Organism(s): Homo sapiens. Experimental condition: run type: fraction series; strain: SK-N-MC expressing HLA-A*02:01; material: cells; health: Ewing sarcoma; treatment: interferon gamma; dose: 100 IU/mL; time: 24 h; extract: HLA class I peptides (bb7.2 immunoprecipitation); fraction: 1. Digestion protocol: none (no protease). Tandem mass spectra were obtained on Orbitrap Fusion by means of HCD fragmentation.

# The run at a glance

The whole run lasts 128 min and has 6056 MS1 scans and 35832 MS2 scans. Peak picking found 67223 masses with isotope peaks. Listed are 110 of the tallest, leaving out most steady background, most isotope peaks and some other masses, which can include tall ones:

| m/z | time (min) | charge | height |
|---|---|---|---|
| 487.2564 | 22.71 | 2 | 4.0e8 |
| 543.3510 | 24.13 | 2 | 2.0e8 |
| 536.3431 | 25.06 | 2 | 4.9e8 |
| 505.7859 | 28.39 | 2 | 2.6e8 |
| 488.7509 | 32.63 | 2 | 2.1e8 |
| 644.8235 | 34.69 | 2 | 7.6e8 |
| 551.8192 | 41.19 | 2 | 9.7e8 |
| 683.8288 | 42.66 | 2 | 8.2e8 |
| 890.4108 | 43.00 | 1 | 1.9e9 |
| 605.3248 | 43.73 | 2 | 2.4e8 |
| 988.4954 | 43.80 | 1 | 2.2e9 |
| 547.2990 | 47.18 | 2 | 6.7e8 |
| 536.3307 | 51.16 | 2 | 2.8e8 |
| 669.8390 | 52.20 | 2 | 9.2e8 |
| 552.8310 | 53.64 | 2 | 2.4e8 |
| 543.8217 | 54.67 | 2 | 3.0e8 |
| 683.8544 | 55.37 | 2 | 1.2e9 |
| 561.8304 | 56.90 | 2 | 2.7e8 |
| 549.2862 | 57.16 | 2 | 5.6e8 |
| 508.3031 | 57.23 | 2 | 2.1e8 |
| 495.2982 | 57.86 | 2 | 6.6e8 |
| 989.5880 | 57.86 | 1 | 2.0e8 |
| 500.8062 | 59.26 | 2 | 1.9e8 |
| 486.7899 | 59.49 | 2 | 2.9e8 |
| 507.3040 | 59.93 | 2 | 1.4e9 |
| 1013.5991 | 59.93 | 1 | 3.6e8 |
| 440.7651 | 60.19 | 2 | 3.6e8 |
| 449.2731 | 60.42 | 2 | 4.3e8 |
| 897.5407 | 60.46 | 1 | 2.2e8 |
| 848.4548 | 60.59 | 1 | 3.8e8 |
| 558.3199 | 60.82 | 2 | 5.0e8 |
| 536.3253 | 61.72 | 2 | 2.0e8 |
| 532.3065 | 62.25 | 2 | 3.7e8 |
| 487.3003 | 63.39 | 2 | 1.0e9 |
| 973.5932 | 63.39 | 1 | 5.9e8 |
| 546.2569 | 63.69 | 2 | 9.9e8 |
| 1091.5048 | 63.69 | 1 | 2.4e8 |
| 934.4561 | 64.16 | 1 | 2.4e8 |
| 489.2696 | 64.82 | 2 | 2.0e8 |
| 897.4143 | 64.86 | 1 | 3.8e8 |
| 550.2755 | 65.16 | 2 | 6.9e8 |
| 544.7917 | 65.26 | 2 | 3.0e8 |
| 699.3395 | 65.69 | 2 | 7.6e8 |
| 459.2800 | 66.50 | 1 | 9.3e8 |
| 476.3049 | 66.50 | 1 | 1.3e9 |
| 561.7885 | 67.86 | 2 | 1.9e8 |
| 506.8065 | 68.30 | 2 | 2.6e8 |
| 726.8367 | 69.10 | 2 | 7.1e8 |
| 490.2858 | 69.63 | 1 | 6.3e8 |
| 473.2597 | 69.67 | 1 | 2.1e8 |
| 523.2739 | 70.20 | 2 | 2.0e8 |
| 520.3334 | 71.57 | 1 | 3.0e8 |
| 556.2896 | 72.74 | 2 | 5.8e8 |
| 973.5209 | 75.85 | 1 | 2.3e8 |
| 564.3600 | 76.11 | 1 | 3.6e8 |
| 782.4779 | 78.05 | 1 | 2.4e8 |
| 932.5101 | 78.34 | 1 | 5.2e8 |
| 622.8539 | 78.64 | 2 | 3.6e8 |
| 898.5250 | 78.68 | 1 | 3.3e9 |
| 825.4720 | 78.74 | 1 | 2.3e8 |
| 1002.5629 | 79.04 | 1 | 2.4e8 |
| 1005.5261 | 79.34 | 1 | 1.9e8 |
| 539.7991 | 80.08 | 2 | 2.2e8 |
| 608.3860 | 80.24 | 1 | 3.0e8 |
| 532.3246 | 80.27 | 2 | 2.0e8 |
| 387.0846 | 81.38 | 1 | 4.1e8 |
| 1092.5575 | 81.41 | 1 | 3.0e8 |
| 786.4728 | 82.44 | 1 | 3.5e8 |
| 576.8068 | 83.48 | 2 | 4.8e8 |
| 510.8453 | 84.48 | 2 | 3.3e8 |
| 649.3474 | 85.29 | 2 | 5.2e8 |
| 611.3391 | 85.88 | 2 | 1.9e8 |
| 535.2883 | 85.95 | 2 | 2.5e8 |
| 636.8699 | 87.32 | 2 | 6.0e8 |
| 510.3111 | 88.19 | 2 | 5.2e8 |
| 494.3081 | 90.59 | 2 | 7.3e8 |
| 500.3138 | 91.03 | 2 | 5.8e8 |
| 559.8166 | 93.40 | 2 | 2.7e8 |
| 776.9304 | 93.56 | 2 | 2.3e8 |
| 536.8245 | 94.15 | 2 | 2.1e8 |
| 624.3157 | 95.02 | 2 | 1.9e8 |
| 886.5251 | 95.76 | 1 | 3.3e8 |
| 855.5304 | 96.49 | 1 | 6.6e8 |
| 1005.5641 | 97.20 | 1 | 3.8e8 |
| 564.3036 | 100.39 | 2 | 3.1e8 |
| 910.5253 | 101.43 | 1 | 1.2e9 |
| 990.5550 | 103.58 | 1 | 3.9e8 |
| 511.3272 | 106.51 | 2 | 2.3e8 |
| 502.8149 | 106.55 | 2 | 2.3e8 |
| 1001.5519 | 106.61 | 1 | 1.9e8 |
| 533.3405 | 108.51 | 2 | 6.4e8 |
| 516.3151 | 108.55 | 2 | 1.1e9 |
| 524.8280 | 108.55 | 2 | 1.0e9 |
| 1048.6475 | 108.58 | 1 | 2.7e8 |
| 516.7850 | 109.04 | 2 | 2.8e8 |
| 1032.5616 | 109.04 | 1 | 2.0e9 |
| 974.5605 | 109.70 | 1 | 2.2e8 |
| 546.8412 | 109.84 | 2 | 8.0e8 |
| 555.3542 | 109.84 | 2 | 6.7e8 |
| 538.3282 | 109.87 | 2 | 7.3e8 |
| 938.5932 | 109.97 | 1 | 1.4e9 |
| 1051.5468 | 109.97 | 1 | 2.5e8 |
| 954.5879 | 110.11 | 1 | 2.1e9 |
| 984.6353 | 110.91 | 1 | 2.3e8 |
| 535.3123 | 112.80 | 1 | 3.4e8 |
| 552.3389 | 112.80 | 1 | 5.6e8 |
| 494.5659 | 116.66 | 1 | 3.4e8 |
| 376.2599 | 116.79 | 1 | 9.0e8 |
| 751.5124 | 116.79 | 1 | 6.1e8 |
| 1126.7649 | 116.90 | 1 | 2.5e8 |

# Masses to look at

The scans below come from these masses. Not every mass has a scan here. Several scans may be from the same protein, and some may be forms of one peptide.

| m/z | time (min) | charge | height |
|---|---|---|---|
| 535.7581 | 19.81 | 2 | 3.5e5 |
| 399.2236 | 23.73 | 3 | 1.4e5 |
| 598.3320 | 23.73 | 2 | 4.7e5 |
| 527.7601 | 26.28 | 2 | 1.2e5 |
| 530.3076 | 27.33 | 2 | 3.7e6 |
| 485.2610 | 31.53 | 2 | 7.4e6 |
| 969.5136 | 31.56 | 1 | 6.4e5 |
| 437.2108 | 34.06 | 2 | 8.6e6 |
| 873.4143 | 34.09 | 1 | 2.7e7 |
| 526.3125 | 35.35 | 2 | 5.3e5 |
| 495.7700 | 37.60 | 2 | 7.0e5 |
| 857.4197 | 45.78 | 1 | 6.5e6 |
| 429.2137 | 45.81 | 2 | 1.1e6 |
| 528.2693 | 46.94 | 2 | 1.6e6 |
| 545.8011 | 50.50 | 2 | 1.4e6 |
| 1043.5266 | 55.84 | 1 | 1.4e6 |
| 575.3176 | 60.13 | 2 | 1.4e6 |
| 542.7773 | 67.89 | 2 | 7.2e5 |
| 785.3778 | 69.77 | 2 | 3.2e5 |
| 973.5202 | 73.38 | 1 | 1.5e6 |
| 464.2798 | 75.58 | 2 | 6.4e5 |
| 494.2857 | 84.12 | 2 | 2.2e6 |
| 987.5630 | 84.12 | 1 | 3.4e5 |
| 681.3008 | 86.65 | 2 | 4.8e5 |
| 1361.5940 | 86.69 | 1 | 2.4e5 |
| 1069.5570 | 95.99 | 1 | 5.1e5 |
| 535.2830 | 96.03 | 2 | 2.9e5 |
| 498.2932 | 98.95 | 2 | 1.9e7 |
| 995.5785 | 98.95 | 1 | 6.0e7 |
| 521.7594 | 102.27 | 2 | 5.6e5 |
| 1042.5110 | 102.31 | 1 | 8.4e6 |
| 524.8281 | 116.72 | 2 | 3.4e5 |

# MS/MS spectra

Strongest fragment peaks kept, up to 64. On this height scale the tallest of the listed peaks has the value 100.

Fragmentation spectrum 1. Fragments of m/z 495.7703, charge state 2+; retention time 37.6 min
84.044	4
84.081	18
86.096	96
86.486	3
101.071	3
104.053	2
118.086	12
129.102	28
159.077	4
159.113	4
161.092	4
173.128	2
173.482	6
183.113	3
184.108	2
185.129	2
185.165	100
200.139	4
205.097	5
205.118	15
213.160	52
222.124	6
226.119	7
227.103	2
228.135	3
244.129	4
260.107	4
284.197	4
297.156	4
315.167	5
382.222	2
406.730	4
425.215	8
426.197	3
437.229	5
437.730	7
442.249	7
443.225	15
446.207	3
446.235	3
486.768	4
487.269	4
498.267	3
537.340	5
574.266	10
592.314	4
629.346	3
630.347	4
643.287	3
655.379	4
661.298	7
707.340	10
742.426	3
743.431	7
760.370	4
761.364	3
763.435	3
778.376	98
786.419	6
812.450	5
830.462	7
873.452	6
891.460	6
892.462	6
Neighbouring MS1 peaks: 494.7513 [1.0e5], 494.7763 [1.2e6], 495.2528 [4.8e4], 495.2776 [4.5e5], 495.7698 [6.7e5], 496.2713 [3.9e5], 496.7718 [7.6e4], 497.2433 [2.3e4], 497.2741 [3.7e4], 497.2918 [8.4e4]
Best match: VIADKQMSV [secure]
Protein: Cytoplasmic dynein 1 heavy chain 1 (DYNC1H1, Q14204)
Annotation: 185.165 a2, 778.376 y7, 86.096 Imm-L/I, 213.160 b2, 84.081 Imm-K-NH3, 205.118 y2, 443.225 internal ADKQ, 118.086 y1, 707.340 y6, 786.419 b7, 892.462 y8 isotope, 873.452 b8, 891.460 y8, 437.229 b8++, 315.167 internal ADK, 487.269 parent-H2O++ isotope, 284.197 b3, 592.314 y5, 486.768 parent-H2O++, 244.129 internal DK, 760.370 y7-H2O, 655.379 b6, 84.044 Imm-Q-NH3, 260.107 internal QM, 446.207 y4-H2O, 446.235 y8++, 101.071 Imm-Q, 104.053 Imm-M, 185.129 internal IA

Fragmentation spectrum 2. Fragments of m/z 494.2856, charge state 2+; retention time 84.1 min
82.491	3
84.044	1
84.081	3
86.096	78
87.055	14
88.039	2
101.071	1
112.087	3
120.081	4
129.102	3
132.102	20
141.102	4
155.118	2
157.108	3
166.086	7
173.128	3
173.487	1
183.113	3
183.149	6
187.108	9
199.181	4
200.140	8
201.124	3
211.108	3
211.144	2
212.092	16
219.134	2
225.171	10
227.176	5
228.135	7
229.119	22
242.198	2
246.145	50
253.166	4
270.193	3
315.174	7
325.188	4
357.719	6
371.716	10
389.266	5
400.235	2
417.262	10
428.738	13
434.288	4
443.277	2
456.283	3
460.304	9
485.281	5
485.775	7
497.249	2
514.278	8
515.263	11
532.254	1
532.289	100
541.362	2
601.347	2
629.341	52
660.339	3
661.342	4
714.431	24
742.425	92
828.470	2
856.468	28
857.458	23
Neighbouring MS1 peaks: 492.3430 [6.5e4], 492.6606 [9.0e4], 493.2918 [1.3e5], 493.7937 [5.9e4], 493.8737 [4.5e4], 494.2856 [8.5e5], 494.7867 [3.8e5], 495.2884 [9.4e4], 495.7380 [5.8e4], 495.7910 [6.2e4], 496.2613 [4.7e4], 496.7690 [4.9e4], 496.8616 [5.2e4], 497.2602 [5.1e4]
Best match: RLFDPINL [secure]
Protein: Conserved oligomeric Golgi complex subunit 5 (COG5, Q9UP83)
Annotation: 532.289 b4, 742.425 b6, 86.096 Imm-L/I, 629.341 b5, 246.145 y2, 856.468 b7, 714.431 a6, 229.119 y2-NH3, 132.102 y1, 87.055 Imm-N, 428.738 b7++, 515.263 b4-NH3, 371.716 b6++, 417.262 b3, 514.278 b4-H2O, 485.775 parent-NH3++, 228.135 y2-H2O, 315.174 b5++, 183.149 internal PI-CO, 485.281 parent-H2O++, 389.266 a3, 325.188 internal PIN, 120.081 Imm-F, 253.166 b2-NH3, 112.087 Imm-R-NH3, 270.193 b2, 456.283 y4, 211.144 internal PI, 242.198 a2, 400.235 b3-NH3, 828.470 a7, 601.347 a5, 88.039 Imm-D

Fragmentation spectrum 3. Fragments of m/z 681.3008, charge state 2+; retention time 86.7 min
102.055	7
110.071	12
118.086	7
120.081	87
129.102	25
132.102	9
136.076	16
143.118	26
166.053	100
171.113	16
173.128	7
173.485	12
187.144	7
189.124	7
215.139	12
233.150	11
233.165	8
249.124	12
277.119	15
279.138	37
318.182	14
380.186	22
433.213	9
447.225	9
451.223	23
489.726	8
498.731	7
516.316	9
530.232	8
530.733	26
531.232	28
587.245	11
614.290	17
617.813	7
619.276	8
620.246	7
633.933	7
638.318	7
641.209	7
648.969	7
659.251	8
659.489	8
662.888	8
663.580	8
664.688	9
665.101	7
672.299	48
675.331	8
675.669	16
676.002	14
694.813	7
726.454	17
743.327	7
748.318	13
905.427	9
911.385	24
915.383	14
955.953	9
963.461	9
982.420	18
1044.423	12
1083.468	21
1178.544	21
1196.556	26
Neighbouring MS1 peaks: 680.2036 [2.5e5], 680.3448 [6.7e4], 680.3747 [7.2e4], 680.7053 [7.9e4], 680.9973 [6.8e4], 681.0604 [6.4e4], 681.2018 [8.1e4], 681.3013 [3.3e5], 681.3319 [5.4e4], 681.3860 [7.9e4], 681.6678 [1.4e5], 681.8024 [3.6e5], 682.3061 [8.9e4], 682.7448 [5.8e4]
Best match: GLFEGDEYATLM[+15.9949] [secure]
Protein: Cytoplasmic dynein 1 heavy chain 1 (DYNC1H1, Q14204)
Annotation: 166.053 y1, 120.081 Imm-F, 672.299 parent-H2O++, 279.138 y2, 1196.556 b11, 143.118 a2, 911.385 b8, 451.223 y4, 380.186 y3, 1178.544 b11-H2O, 1083.468 b10, 982.420 b9, 614.290 y5, 136.076 Imm-Y, 171.113 b2, 277.119 internal FE, 318.182 b3, 915.383 y8, 748.318 b7, 1044.423 y9, 215.139 y2-CH4SO, 249.124 internal FE-CO, 433.213 y4-H2O, 447.225 b4, 619.276 b6, 102.055 Imm-E, 743.327 y6

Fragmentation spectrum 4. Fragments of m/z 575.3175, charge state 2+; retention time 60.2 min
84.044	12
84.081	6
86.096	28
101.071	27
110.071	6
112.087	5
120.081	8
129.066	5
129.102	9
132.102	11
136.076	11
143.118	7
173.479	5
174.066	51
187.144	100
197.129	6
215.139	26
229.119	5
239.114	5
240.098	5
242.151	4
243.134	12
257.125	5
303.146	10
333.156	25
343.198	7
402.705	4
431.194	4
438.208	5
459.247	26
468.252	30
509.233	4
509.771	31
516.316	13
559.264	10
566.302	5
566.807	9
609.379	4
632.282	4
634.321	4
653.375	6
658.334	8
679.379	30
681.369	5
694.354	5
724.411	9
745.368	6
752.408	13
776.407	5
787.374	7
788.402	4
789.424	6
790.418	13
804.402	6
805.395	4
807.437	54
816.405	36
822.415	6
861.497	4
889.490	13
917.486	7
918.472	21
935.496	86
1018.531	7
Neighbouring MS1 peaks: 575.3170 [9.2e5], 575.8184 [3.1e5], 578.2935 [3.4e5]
Best match: TLQQYRVEL [secure]
Protein: Signal transducer and activator of transcription 5B (STAT5B, P51692) (or a close relative)
Annotation: 187.144 a2, 935.496 y7, 807.437 y6, 509.771 b8++, 679.379 y5, 468.252 y7++, 86.096 Imm-L/I, 101.071 Imm-Q, 215.139 b2, 459.247 y7-H2O++, 918.472 y7-NH3, 790.418 b6, 516.316 y4, 889.490 b7, 84.044 Imm-E-H2O, 243.134 y2-H2O, 136.076 Imm-Y, 132.102 y1, 566.807 parent-NH3++, 1018.531 b8, 917.486 y7-H2O, 343.198 b3, 789.424 y6-H2O, 197.129 b2-H2O, 257.125 internal QQ, 229.119 internal VE, 112.087 Imm-R-NH3, 242.151 internal LQ, 861.497 a7, 634.321 b5

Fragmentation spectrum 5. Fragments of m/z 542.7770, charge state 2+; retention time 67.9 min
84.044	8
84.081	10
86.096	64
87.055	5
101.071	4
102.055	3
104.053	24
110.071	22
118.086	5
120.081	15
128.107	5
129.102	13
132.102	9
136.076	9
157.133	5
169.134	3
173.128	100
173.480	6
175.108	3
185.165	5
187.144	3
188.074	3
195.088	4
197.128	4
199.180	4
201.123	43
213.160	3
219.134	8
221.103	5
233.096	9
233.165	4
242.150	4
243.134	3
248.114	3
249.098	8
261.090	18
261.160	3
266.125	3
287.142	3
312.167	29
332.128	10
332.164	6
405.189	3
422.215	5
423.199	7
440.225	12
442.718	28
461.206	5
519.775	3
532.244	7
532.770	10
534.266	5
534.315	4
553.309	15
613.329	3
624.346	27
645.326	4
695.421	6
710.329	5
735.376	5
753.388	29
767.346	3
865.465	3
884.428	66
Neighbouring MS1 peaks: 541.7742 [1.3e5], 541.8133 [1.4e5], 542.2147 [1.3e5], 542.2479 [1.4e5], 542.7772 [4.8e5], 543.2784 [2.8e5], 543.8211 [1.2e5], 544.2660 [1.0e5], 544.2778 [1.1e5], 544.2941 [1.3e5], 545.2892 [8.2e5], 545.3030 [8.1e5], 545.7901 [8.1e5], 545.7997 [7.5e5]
Best match: SIMEAIQHGV [secure]
Protein: UDP-glucuronosyltransferase 3A2 (UGT3A2, Q3SY77)
Annotation: 173.128 a2, 884.428 y8, 86.096 Imm-L/I, 201.123 b2, 312.167 y3, 753.388 y7, 442.718 y8++, 624.346 y6, 104.053 Imm-M, 110.071 Imm-H, 261.090 internal ME, 553.309 y5, 440.225 y4, 332.128 internal MEA, 233.096 internal ME-CO, 84.044 Imm-E-H2O, 532.244 b5, 423.199 y4-NH3, 332.164 b3, 422.215 y4-H2O, 735.376 y7-H2O, 534.266 parent-NH3++, 461.206 b4, 118.086 y1, 195.088 internal HG, 101.071 Imm-Q, 645.326 b6, 242.150 internal IQ, 175.108 y2, 102.055 Imm-E, 266.125 internal QH

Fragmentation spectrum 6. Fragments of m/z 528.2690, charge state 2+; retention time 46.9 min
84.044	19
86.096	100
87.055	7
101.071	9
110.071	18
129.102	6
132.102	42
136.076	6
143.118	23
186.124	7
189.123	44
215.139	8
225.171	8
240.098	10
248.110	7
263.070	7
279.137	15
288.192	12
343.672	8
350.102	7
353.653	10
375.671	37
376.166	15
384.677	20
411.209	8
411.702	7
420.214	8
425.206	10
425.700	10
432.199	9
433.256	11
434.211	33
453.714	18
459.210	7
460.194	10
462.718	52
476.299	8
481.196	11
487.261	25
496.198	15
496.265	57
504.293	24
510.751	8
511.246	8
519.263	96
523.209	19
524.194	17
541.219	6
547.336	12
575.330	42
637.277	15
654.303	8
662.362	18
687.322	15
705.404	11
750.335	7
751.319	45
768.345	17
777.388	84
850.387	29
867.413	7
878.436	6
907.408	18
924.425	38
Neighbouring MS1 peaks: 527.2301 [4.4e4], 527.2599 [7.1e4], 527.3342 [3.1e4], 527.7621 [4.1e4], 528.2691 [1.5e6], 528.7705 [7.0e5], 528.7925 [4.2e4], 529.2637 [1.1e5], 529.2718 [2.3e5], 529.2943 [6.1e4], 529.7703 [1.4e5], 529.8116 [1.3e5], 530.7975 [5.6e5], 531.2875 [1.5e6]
Best match: QQM[+15.9949]HLNVGL [secure]
Protein: Cytoplasmic dynein 1 heavy chain 1 (DYNC1H1, Q14204)
Annotation: 86.096 Imm-L/I, 519.263 parent-H2O++, 462.718 b8++, 751.319 b6-NH3, 189.123 y2, 132.102 y1, 375.671 b6-H2O++, 434.211 b7++, 850.387 b7-NH3, 384.677 b6++, 84.044 Imm-Q-NH3, 523.209 b4-H2O, 453.714 b8-H2O++, 110.071 Imm-H, 907.408 b8-NH3, 768.345 b6, 524.194 b4-NH3, 376.166 a3, 637.277 b5-NH3, 288.192 y3, 240.098 b2-NH3, 425.700 b7-NH3++, 425.206 b7-H2O++, 101.071 a1, 654.303 b5, 750.335 b6-H2O, 87.055 Imm-N, 867.413 b7, 541.219 b4
Further peaks fit a co-eluting peptide: RLYAASDM[+15.9949]L, 2+, precursor 528.26. Ions: 279.137 y2, 433.256 b3, 481.196 y4, 504.293 b4, 575.330 b5, 662.362 b6, 777.388 b7, 924.425 b8

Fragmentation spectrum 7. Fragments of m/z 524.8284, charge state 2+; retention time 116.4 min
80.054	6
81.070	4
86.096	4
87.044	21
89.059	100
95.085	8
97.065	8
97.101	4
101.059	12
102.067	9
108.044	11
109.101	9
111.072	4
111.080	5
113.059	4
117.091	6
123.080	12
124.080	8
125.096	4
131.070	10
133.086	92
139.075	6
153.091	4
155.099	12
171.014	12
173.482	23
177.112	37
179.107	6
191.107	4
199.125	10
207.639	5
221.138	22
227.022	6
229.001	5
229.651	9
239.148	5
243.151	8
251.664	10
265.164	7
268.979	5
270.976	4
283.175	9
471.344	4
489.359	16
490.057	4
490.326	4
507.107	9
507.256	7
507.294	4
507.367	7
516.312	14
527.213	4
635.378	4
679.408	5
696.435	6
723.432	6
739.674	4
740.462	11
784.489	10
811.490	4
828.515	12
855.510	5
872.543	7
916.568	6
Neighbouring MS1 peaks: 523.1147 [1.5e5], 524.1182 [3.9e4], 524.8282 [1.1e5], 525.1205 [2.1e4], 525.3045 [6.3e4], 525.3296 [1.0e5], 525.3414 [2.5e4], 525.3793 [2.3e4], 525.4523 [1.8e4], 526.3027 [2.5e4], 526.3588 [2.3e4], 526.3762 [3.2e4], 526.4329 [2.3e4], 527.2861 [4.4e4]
Best match: unassigned

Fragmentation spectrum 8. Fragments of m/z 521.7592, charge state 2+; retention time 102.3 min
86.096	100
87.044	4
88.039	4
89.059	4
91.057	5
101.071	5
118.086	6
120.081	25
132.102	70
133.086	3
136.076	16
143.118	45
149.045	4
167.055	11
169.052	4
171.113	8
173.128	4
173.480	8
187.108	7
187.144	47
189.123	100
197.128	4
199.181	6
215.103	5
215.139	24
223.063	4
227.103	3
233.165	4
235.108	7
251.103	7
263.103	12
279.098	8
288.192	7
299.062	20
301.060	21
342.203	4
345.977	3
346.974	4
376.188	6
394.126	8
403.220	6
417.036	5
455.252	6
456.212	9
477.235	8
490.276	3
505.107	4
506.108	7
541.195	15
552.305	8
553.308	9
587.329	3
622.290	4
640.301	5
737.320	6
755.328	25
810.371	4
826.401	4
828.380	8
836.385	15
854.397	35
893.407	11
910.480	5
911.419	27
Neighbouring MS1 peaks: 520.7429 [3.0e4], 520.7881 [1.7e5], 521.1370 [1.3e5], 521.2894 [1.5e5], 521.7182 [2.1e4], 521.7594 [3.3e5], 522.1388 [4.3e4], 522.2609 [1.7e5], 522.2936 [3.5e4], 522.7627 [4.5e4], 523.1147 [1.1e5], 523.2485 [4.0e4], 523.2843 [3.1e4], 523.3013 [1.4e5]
Best match: TLFDYDVGL [secure]
Protein: E3 ubiquitin-protein ligase UHRF2 (UHRF2, Q96PU4)
Annotation: 86.096 Imm-L/I, 189.123 y2, 132.102 y1, 187.144 a2, 854.397 b7, 911.419 b8, 755.328 b6, 120.081 Imm-F, 215.139 b2, 136.076 Imm-Y, 541.195 internal FDYD, 836.385 b7-H2O, 263.103 internal FD, 893.407 b8-H2O, 279.098 internal DY, 394.126 internal DYD, 477.235 b4, 828.380 y7, 171.113 y2-H2O, 187.108 internal DV-CO, 288.192 y3, 251.103 internal DY-CO, 235.108 internal FD-CO, 737.320 b6-H2O, 376.188 internal LFD, 403.220 y4, 640.301 b5, 215.103 internal DV, 197.128 b2-H2O, 810.371 y7-H2O, 826.401 a7, 622.290 b5-H2O, 88.039 Imm-D

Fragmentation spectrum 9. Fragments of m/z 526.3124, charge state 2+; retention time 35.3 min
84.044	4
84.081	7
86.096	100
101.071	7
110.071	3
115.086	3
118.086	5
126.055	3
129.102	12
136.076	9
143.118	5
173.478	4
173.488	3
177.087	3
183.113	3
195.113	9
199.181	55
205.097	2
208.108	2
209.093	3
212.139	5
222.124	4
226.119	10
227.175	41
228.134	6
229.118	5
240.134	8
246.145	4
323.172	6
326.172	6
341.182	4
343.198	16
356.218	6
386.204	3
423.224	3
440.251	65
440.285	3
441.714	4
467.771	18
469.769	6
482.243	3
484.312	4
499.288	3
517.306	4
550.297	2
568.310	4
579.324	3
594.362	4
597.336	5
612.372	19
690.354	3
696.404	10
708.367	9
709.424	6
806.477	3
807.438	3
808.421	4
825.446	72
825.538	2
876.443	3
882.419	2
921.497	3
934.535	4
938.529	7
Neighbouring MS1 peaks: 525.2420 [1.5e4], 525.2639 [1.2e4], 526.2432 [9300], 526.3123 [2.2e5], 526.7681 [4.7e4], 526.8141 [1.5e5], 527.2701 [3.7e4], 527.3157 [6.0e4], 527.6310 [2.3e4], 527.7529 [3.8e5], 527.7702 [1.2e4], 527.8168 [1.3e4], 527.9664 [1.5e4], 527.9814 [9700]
Best match: IIEKQPPQV [secure]
Protein: Signal transducer and activator of transcription 5B (STAT5B, P51692) (or a close relative)
Annotation: 86.096 Imm-L/I, 825.446 y7, 440.251 y4, 199.181 a2, 227.175 b2, 612.372 b5, 467.771 b8++, 343.198 y3, 226.119 internal QP, 696.404 y6, 195.113 internal PP, 84.081 Imm-K-NH3, 938.529 y8, 101.071 Imm-Q, 323.172 internal QPP, 709.424 b6, 356.218 b3, 326.172 y3-NH3, 228.134 y2-H2O, 469.769 y8++, 229.118 y2-NH3, 118.086 y1, 246.145 y2, 568.310 y5, 517.306 parent-H2O++, 84.044 Imm-E-H2O, 934.535 b8, 808.421 y7-NH3, 594.362 b5-H2O, 484.312 b4, 386.204 internal EKQ, 807.438 y7-H2O, 423.224 y4-NH3, 499.288 internal IEKQ, 806.477 b7, 921.497 y8-NH3

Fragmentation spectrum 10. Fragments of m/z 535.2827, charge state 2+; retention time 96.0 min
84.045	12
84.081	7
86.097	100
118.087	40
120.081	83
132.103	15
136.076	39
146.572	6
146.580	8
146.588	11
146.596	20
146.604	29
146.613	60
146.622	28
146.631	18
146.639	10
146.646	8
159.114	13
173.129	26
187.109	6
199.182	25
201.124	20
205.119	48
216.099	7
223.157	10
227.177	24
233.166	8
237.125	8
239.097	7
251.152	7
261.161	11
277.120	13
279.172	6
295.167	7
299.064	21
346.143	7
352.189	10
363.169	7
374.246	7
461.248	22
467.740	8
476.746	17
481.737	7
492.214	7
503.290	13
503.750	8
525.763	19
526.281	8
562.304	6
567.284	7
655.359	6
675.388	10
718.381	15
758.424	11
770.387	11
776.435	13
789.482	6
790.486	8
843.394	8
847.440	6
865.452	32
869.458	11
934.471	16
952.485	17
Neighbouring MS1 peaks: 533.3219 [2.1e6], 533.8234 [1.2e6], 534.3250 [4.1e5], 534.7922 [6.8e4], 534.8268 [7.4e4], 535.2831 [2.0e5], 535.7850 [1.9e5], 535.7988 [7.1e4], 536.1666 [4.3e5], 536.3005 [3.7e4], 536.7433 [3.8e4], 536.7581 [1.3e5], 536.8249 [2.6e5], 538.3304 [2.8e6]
Best match: ILFESQFSV [secure]
Protein: Signal transducer and activator of transcription 5B (STAT5B, P51692)
Annotation: 86.097 Imm-L/I, 120.081 Imm-F, 205.119 y2, 118.087 y1, 865.452 b7, 199.182 a2, 227.177 b2, 952.485 b8, 934.471 b8-H2O, 718.381 b6, 503.290 b4, 277.120 internal FE, 84.045 Imm-E-H2O, 261.161 internal LF, 352.189 y3, 233.166 internal LF-CO, 526.281 parent-H2O++, 843.394 y7, 567.284 y5, 363.169 internal SQF, 216.099 internal SQ, 492.214 internal FESQ, 374.246 b3, 187.109 y2-H2O, 847.440 b7-H2O

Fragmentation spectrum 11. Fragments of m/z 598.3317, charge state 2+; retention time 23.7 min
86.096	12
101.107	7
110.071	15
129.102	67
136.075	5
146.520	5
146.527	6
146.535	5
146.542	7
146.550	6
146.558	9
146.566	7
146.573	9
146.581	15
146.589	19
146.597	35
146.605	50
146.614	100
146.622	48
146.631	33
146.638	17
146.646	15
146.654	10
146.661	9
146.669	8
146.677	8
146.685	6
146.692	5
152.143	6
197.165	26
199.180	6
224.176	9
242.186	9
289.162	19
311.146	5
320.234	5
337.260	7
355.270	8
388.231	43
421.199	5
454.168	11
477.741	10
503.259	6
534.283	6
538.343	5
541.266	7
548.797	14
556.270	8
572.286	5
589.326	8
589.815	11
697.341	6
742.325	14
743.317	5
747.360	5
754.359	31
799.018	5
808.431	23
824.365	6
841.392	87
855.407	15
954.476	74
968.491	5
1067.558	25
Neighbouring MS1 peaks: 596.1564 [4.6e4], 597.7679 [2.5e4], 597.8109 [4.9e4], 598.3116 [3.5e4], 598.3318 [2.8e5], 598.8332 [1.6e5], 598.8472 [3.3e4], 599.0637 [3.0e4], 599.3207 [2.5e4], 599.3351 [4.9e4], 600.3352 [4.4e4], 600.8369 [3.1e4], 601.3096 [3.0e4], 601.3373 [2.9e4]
Best match: KLISGGHDNRV [secure]
Protein: WD repeat-containing protein 43 (WDR43, Q15061)
Annotation: 841.392 y8, 954.476 y9, 388.231 y3, 754.359 y7, 1067.558 y10, 808.431 b8, 110.071 Imm-H, 86.096 Imm-L/I, 589.815 parent-NH3++, 477.741 y9++, 242.186 b2, 224.176 b2-H2O, 589.326 parent-H2O++, 355.270 b3, 101.107 a1, 337.260 b3-H2O, 503.259 y4, 534.283 y10++, 697.341 y6, 824.365 y8-NH3, 421.199 y8++

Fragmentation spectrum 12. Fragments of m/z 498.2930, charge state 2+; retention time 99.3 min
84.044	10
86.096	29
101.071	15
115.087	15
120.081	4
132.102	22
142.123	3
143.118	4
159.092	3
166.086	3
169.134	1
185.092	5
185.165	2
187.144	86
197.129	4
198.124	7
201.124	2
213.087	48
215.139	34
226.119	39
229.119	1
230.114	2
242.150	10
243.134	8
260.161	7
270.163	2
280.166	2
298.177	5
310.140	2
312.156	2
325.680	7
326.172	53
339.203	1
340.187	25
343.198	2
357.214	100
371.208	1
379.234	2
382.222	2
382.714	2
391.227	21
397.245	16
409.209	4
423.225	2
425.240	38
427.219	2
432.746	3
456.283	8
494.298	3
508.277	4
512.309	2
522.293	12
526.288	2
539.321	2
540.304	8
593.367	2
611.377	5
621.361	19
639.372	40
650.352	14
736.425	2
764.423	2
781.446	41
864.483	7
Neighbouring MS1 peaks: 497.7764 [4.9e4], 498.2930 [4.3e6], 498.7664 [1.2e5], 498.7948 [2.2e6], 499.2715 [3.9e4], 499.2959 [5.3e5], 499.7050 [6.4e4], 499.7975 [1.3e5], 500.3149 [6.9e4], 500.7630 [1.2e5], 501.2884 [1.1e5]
Best match: TLPDLVPQL [secure]
Protein: WD repeat-containing protein 43 (WDR43, Q15061)
Annotation: 357.214 y3, 187.144 a2, 326.172 internal LPD, 213.087 internal PD, 781.446 y7, 639.372 b6, 226.119 internal PQ, 425.240 internal PDLV, 215.139 b2, 86.096 Imm-L/I, 340.187 y3-NH3, 132.102 y1, 621.361 b6-H2O, 101.071 Imm-Q, 650.352 internal PDLVPQ, 522.293 b5-H2O, 84.044 Imm-Q-NH3, 242.150 y2-H2O, 540.304 b5, 243.134 y2-NH3, 456.283 y4, 864.483 b8, 198.124 internal PQ-CO, 260.161 y2, 185.092 internal PD-CO, 611.377 a6, 409.209 b4-H2O, 197.129 b2-H2O, 512.309 a5, 427.219 b4, 201.124 internal DL-CO, 764.423 y7-NH3, 736.425 b7, 339.203 y3-H2O, 229.119 internal DL

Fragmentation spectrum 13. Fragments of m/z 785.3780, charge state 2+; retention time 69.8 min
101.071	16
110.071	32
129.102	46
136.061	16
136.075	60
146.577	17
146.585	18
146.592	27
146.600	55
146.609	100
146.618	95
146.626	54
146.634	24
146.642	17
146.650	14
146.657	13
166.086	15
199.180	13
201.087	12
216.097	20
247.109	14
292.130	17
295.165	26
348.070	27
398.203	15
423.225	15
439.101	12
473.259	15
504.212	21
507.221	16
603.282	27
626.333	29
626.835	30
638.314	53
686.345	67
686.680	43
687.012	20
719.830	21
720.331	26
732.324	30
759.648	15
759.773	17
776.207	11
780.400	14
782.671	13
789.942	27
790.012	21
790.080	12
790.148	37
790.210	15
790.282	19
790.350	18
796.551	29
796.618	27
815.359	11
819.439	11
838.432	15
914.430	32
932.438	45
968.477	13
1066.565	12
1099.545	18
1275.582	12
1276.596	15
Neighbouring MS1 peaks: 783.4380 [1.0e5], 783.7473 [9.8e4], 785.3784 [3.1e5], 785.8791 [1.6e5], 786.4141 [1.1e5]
Best match: VM[+15.9949]QEVETVSQQYL [secure]
Protein: Cytoplasmic dynein 1 heavy chain 1 (DYNC1H1, Q14204)
Annotation: 136.075 Imm-Y, 638.314 y5, 932.438 b8, 914.430 b8-H2O, 732.324 b6, 603.282 b5, 295.165 y2, 504.212 b4, 507.221 internal SQQY, 101.071 Imm-Q, 838.432 y7, 1276.596 b11 isotope, 423.225 y3, 247.109 b2, 1275.582 b11, 815.359 b7-H2O

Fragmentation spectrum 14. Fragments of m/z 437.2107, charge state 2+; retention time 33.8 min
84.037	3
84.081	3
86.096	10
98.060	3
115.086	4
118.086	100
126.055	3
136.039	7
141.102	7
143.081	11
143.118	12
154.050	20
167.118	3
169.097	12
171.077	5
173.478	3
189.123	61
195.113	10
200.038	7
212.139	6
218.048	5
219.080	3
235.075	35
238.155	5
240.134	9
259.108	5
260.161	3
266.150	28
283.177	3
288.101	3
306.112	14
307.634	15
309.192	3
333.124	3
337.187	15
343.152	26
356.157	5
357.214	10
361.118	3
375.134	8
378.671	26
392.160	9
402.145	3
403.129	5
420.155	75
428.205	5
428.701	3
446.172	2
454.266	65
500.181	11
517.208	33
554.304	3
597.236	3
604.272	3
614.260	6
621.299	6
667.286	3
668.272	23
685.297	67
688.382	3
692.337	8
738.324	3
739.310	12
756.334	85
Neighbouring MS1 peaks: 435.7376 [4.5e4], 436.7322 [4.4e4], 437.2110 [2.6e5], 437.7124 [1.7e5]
Best match: SM[+15.9949]ANPPAAV [secure]
Protein: Cytoplasmic dynein 1 heavy chain 1 (DYNC1H1, Q14204)
Annotation: 118.086 y1, 756.334 b8, 420.155 b4, 685.297 b7, 454.266 y5, 189.123 y2, 235.075 b2, 517.208 b5, 266.150 internal PPA, 668.272 b7-NH3, 337.187 internal PPAA, 306.112 b3, 169.097 internal PA, 739.310 b8-NH3, 500.181 b5-NH3, 143.081 internal AA, 195.113 internal PP, 357.214 y4, 392.160 a4, 240.134 internal PAA, 692.337 b8-CH4SO, 141.102 internal PA-CO, 621.299 b7-CH4SO, 614.260 b6, 356.157 b4-CH4SO, 171.077 b2-CH4SO, 403.129 b4-NH3, 428.205 parent-H2O++, 115.086 internal AA-CO, 333.124 internal M[+15.9949]AN, 167.118 internal PP-CO, 402.145 b4-H2O, 597.236 b6-NH3, 428.701 parent-NH3++, 667.286 b7-H2O, 219.080 internal M[+15.9949]A, 260.161 y3, 738.324 b8-H2O, 288.101 b3-H2O

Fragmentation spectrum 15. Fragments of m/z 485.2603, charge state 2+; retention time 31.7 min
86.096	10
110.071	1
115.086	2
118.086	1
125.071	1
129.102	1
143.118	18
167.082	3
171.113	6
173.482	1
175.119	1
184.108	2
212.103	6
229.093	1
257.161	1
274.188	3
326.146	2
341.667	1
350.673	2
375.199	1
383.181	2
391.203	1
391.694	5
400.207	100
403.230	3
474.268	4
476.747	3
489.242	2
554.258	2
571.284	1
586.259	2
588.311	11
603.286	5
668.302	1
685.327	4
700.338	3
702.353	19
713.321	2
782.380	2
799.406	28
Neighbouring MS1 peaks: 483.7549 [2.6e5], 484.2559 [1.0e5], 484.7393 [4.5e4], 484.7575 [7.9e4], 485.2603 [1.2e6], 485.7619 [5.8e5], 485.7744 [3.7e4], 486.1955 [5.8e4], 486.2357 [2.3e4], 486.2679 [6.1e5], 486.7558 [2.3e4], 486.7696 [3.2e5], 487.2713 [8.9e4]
Best match: GLPNNAERV [secure]
Protein: Cytoplasmic dynein 1 heavy chain 1 (DYNC1H1, Q14204)
Annotation: 400.207 y7++, 799.406 y7, 702.353 y6, 143.118 a2, 588.311 y5, 86.096 Imm-L/I, 212.103 internal PN, 171.113 b2, 391.694 y7-NH3++, 474.268 y4, 685.327 y6-NH3, 274.188 y2, 403.230 y3, 476.747 parent-NH3++, 326.146 internal PNN, 184.108 internal PN-CO, 782.380 y7-NH3, 229.093 internal NN, 257.161 y2-NH3, 571.284 y5-NH3, 118.086 y1, 391.203 y7-H2O++

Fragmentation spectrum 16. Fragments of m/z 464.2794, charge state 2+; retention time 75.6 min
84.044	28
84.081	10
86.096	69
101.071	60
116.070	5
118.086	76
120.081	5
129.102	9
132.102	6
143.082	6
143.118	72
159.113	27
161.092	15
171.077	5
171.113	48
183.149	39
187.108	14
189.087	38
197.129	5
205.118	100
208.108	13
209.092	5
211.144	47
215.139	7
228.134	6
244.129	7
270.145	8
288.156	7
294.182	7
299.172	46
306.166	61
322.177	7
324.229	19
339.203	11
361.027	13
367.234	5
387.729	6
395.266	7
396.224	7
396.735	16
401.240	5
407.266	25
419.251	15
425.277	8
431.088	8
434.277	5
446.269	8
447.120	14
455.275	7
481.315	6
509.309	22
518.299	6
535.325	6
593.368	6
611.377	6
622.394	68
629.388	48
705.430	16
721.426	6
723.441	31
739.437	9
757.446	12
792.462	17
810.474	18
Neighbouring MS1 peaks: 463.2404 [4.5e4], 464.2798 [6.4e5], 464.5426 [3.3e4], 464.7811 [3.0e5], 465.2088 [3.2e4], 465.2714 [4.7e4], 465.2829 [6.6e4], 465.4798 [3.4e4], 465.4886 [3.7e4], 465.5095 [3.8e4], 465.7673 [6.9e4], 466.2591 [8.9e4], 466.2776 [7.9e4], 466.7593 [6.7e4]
Best match: AVQPLLTSV [secure]
Protein: Conserved oligomeric Golgi complex subunit 5 (COG5, Q9UP83)
Annotation: 205.118 y2, 118.086 y1, 143.118 a2, 86.096 Imm-L/I, 622.394 b6, 306.166 y3, 101.071 Imm-Q, 171.113 b2, 629.388 y6, 211.144 internal PL, 299.172 b3, 183.149 internal PL-CO, 189.087 internal TS, 723.441 b7, 84.044 Imm-Q-NH3, 509.309 b5, 324.229 internal PLL, 810.474 b8, 792.462 b8-H2O, 705.430 b7-H2O, 161.092 internal TS-CO, 419.251 y4, 187.108 y2-H2O, 757.446 y7, 339.203 internal QPL, 739.437 y7-H2O, 425.277 internal PLLT, 455.275 parent-H2O++, 288.156 y3-H2O, 396.224 b4, 215.139 internal LT, 611.377 y6-H2O, 481.315 a5, 228.134 internal VQ, 401.240 y4-H2O, 171.077 internal TS-H2O, 197.129 internal LT-H2O

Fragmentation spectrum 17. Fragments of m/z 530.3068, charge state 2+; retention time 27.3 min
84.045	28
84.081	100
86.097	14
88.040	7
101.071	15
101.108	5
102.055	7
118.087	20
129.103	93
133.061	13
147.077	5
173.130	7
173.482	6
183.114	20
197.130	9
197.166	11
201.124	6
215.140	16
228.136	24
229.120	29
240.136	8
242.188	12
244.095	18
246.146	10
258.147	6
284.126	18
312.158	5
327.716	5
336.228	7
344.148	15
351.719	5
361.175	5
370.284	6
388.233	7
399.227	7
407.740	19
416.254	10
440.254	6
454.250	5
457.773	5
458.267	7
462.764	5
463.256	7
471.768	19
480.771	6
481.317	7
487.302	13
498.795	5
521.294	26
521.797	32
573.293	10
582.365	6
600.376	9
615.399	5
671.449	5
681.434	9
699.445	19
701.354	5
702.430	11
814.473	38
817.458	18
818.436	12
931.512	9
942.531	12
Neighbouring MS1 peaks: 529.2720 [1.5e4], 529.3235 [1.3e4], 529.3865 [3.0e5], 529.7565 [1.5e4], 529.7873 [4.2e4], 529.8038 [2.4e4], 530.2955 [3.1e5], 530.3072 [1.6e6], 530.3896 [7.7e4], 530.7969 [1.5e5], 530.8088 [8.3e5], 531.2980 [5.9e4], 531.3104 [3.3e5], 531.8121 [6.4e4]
Best match: KIKETVDQV [secure]
Protein: Cytoplasmic dynein 1 heavy chain 1 (DYNC1H1, Q14204)
Annotation: 84.081 Imm-K-NH3, 814.473 b7, 521.797 parent-NH3++, 229.120 y2-NH3, 84.045 Imm-E-H2O, 228.136 y2-H2O, 118.087 y1, 699.445 b6, 407.740 b7++, 471.768 b8++, 344.148 y3-NH3, 101.071 Imm-Q, 86.097 Imm-L/I, 818.436 y7, 942.531 b8, 242.188 b2, 246.146 y2, 681.434 b6-H2O, 600.376 b5, 931.512 y8, 481.317 b4-H2O, 399.227 b7-NH3++, 88.040 Imm-D, 463.256 b8-NH3++, 102.055 Imm-E, 458.267 internal KETV, 582.365 b5-H2O, 370.284 b3, 361.175 y3, 101.108 a1, 671.449 a6, 462.764 b8-H2O++
Further peaks fit a co-eluting peptide: ELDSKVRNV, 2+, precursor 530.30. Ions: 388.233 y3, 487.302 y4, 573.293 b5, 615.399 y5, 702.430 y6, 817.458 y7

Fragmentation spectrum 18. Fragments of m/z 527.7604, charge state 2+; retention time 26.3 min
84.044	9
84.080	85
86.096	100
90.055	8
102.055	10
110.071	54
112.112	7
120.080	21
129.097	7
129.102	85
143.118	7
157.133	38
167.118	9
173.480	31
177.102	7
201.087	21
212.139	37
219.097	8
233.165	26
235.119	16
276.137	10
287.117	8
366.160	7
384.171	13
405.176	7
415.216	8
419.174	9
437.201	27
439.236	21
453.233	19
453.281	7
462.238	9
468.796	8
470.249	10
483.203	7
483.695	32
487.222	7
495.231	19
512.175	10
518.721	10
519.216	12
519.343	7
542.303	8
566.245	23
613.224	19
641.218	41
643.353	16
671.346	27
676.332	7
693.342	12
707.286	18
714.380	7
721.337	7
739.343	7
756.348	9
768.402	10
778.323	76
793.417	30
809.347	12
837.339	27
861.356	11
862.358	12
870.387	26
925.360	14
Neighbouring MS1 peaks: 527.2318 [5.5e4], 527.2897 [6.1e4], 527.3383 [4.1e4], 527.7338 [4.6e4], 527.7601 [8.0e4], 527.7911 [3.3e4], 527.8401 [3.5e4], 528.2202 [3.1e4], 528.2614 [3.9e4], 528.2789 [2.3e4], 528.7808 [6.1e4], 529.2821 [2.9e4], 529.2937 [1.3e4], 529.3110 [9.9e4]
Best match: ALNSREPHM [secure]
Protein: WD repeat-containing protein 43 (WDR43, Q15061)
Annotation: 86.096 Imm-L/I, 110.071 Imm-H, 157.133 a2, 671.346 b6, 870.387 y7, 453.233 b8++, 643.353 a6, 384.171 y3, 768.402 b7, 102.055 Imm-E, 756.348 y6, 167.118 b2-H2O, 84.044 Imm-E-H2O, 542.303 b5, 287.117 y2, 487.222 internal NSRE, 366.160 y3-H2O

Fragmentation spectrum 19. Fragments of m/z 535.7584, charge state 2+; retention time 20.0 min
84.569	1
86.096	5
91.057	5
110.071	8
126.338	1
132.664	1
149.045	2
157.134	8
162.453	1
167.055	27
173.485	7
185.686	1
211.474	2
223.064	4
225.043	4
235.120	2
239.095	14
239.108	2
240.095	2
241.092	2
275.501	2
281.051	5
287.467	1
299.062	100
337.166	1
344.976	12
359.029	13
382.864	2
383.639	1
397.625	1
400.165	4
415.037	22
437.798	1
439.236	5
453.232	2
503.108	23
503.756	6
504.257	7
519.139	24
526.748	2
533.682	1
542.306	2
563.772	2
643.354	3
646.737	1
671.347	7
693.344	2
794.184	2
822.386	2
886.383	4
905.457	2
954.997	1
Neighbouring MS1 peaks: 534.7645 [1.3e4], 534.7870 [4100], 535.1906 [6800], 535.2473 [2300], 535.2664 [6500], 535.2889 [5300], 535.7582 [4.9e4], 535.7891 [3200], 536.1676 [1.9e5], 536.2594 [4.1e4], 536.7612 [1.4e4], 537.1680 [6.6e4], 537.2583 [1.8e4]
Relative to scan 18, this peptide measures about 16.00 Da heavier. The peaks in common include scan 18's b5, b6 and b8++. Shifted by that mass: that scan's y3 to 400.165, y7 to 886.383.
Best match: ALNSREPHM[+15.9949] [probable]
Protein: WD repeat-containing protein 43 (WDR43, Q15061)
Annotation: 157.134 a2, 110.071 Imm-H, 504.257 parent-CH4SO++ isotope, 671.347 b6, 503.756 parent-CH4SO++, 86.096 Imm-L/I, 886.383 y7, 400.165 y3, 643.354 a6, 822.386 y7-CH4SO, 542.306 b5, 905.457 b8, 526.748 parent-H2O++, 453.232 b8++

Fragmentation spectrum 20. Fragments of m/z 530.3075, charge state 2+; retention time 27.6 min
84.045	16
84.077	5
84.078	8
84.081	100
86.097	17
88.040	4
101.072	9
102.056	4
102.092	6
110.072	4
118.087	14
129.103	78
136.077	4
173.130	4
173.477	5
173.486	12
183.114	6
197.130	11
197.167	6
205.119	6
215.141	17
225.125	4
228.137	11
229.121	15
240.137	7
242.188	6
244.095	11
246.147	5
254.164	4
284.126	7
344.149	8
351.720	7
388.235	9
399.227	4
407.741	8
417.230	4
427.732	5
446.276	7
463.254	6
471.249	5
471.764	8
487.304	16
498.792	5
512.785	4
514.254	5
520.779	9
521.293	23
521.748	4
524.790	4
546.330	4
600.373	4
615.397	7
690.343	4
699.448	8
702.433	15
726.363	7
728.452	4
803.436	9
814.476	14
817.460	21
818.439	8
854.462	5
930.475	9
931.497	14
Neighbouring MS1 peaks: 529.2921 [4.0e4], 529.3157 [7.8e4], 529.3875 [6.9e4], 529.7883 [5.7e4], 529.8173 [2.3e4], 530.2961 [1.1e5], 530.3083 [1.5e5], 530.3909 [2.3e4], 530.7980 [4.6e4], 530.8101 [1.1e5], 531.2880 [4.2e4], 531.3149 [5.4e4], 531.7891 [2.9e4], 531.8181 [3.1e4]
Same precursor as scan 17 and at about the same time. Shared peaks include scan 17's b5, b6, b7, b7++, b8++, y1, y2 and y7.
Best match: KIKETVDQV [secure]
Protein: Cytoplasmic dynein 1 heavy chain 1 (DYNC1H1, Q14204)
Annotation: 84.081 Imm-K-NH3, 86.097 Imm-L/I, 84.045 Imm-E-H2O, 229.121 y2-NH3, 814.476 b7, 118.087 y1, 228.137 y2-H2O, 101.072 Imm-Q, 471.764 b8++, 344.149 y3-NH3, 407.741 b7++, 699.448 b6, 818.439 y7, 463.254 b8-NH3++, 242.188 b2, 246.147 y2, 88.040 Imm-D, 690.343 y6, 600.373 b5, 399.227 b7-NH3++, 102.056 Imm-E
Further peaks fit a co-eluting peptide: ELDSKVRNV, 2+, precursor 530.30. Ions: 388.235 y3, 487.304 y4, 615.397 y5, 702.433 y6, 817.460 y7

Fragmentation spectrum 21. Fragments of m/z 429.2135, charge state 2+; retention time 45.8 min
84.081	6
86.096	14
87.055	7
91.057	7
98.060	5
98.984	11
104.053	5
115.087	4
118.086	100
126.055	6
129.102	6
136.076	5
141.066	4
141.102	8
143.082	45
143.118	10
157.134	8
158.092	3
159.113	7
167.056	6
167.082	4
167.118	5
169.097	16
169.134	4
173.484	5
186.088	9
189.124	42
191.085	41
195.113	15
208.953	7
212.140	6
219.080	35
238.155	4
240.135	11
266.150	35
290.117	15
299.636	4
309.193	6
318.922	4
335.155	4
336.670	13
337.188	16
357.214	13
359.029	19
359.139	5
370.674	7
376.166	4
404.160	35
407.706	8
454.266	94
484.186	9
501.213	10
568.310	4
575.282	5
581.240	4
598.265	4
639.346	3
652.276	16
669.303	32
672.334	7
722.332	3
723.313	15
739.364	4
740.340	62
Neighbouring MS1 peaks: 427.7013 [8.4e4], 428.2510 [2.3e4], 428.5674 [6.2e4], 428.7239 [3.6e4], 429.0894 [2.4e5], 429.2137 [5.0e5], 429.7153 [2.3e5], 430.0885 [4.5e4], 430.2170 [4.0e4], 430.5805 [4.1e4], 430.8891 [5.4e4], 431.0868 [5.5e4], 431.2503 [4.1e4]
Compared with scan 14, the neutral mass is about 15.99 Da lighter. Shared peaks include scan 14's y1, y2, y4 and y5. Shifted by that mass: that scan's b2 to 219.080, b3 to 290.117, b4 to 404.160, b5 to 501.213, b6 to 598.265.
Best match: SMANPPAAV [secure]
Protein: Cytoplasmic dynein 1 heavy chain 1 (DYNC1H1, Q14204)
Annotation: 118.086 y1, 454.266 y5, 740.340 b8, 143.082 internal AA, 189.124 y2, 191.085 a2, 219.080 b2, 266.150 internal PPA, 404.160 b4, 669.303 b7, 652.276 b7-NH3, 169.097 internal PA, 337.188 internal PPAA, 723.313 b8-NH3, 195.113 internal PP, 290.117 b3, 357.214 y4, 240.135 internal PAA, 501.213 b5, 186.088 internal AN, 484.186 b5-NH3, 141.102 internal PA-CO, 87.055 Imm-N, 167.118 internal PP-CO, 104.053 Imm-M, 598.265 b6, 376.166 a4, 115.087 internal AA-CO, 581.240 b6-NH3, 568.310 y6, 722.332 b8-H2O, 158.092 internal AN-CO, 639.346 y7

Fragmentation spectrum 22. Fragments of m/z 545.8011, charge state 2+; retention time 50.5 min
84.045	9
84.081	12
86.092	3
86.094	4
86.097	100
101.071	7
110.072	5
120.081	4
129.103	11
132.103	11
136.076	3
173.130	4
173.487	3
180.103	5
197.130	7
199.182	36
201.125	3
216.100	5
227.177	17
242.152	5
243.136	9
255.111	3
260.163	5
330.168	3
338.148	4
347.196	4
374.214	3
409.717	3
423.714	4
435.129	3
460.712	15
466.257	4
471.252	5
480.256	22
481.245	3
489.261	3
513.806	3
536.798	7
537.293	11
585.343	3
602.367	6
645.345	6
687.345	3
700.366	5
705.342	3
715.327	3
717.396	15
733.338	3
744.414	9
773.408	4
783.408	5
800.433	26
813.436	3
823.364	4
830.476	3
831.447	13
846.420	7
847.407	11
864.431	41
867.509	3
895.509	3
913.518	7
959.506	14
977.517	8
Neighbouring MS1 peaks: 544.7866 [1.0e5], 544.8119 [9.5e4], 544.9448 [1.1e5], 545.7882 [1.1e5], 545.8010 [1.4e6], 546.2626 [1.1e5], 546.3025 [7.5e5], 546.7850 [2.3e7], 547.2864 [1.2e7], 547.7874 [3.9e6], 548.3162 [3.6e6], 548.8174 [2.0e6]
Best match: LLM[+15.9949]DRVSQI [secure]
Protein: UDP-glucuronosyltransferase 3A2 (UGT3A2, Q3SY77)
Annotation: 86.097 Imm-L/I, 864.431 y7, 199.182 a2, 800.433 y7-CH4SO, 480.256 b8++, 227.177 b2, 717.396 y6, 959.506 b8, 831.447 b7, 132.103 y1, 847.407 y7-NH3, 537.293 parent-NH3++, 84.045 Imm-Q-NH3, 744.414 b6, 243.136 y2-NH3, 977.517 y8, 536.798 parent-H2O++, 913.518 y8-CH4SO, 846.420 y7-H2O, 101.071 Imm-Q, 602.367 y5, 645.345 b5, 242.152 y2-H2O, 260.163 y2, 700.366 y6-NH3, 471.252 b8-H2O++, 216.100 internal SQ, 347.196 y3, 423.714 y7-H2O++, 895.509 b8-CH4SO, 513.806 parent-CH4SO++, 374.214 b3, 489.261 y8++, 585.343 y5-NH3, 330.168 y3-NH3, 813.436 b7-H2O

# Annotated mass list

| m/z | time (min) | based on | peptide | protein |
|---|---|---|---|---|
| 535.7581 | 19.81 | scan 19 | ALNSREPHM[+15.9949] | WDR43 |
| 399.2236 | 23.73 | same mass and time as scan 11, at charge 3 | KLISGGHDNRV | WDR43 |
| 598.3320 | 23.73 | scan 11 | KLISGGHDNRV | WDR43 |
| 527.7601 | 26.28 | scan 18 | ALNSREPHM | WDR43 |
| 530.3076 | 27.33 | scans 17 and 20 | KIKETVDQV | DYNC1H1 |
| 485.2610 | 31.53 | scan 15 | GLPNNAERV | DYNC1H1 |
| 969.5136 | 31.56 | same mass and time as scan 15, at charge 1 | GLPNNAERV | DYNC1H1 |
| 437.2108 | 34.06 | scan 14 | SM[+15.9949]ANPPAAV | DYNC1H1 |
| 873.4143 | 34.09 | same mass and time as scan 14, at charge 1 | SM[+15.9949]ANPPAAV | DYNC1H1 |
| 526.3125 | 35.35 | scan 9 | IIEKQPPQV | STAT5B (or a close relative) |
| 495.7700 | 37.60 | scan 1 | VIADKQMSV | DYNC1H1 |
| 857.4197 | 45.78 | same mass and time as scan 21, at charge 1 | SMANPPAAV | DYNC1H1 |
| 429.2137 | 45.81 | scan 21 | SMANPPAAV | DYNC1H1 |
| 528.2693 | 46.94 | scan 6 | QQM[+15.9949]HLNVGL | DYNC1H1 |
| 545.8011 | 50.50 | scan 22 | LLM[+15.9949]DRVSQI | UGT3A2 |
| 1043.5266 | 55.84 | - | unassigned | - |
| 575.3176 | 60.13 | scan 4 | TLQQYRVEL | STAT5B (or a close relative) |
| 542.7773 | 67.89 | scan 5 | SIMEAIQHGV | UGT3A2 |
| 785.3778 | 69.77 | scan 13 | VM[+15.9949]QEVETVSQQYL | DYNC1H1 |
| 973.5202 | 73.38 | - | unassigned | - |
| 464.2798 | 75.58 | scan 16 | AVQPLLTSV | COG5 |
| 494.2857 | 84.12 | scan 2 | RLFDPINL | COG5 |
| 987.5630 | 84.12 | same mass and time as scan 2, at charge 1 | RLFDPINL | COG5 |
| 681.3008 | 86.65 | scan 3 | GLFEGDEYATLM[+15.9949] | DYNC1H1 |
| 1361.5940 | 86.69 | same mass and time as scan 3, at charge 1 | GLFEGDEYATLM[+15.9949] | DYNC1H1 |
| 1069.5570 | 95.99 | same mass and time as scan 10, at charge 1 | ILFESQFSV | STAT5B |
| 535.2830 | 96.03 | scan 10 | ILFESQFSV | STAT5B |
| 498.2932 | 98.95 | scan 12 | TLPDLVPQL | WDR43 |
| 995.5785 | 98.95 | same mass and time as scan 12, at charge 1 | TLPDLVPQL | WDR43 |
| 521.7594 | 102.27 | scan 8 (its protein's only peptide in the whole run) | TLFDYDVGL | UHRF2 (rests on one peptide) |
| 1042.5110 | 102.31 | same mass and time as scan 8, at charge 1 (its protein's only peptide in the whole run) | TLFDYDVGL | UHRF2 (rests on one peptide) |
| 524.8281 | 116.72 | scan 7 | unassigned | - |

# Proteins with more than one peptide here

- Scans 1, 3, 6, 13, 14, 15, 17, 20 and 21: 7 peptides of Cytoplasmic dynein 1 heavy chain 1 (DYNC1H1, Q14204). These scans cover residues 3019-3030, 3197-3205, 3207-3215, 3270-3278, 3309-3317, 3790-3802 and 4322-4330 of its 4646 residues.
- Scans 2 and 16: 2 peptides of Conserved oligomeric Golgi complex subunit 5 (COG5, Q9UP83). These scans cover residues 492-499 and 623-631 of its 860 residues.
- Scans 4, 9 and 10: 3 peptides of Signal transducer and activator of transcription 5B (STAT5B, P51692). These scans cover residues 221-229, 333-341 and 442-450 of its 787 residues. 2 of the peptides could also come from a close relative.
- Scans 5 and 22: 2 peptides of UDP-glucuronosyltransferase 3A2 (UGT3A2, Q3SY77). These scans cover residues 37-45 and 374-383 of its 523 residues.
- Scans 11, 12, 18 and 19: 3 peptides of WD repeat-containing protein 43 (WDR43, Q15061). These scans cover residues 119-129, 363-371 and 540-548 of its 677 residues.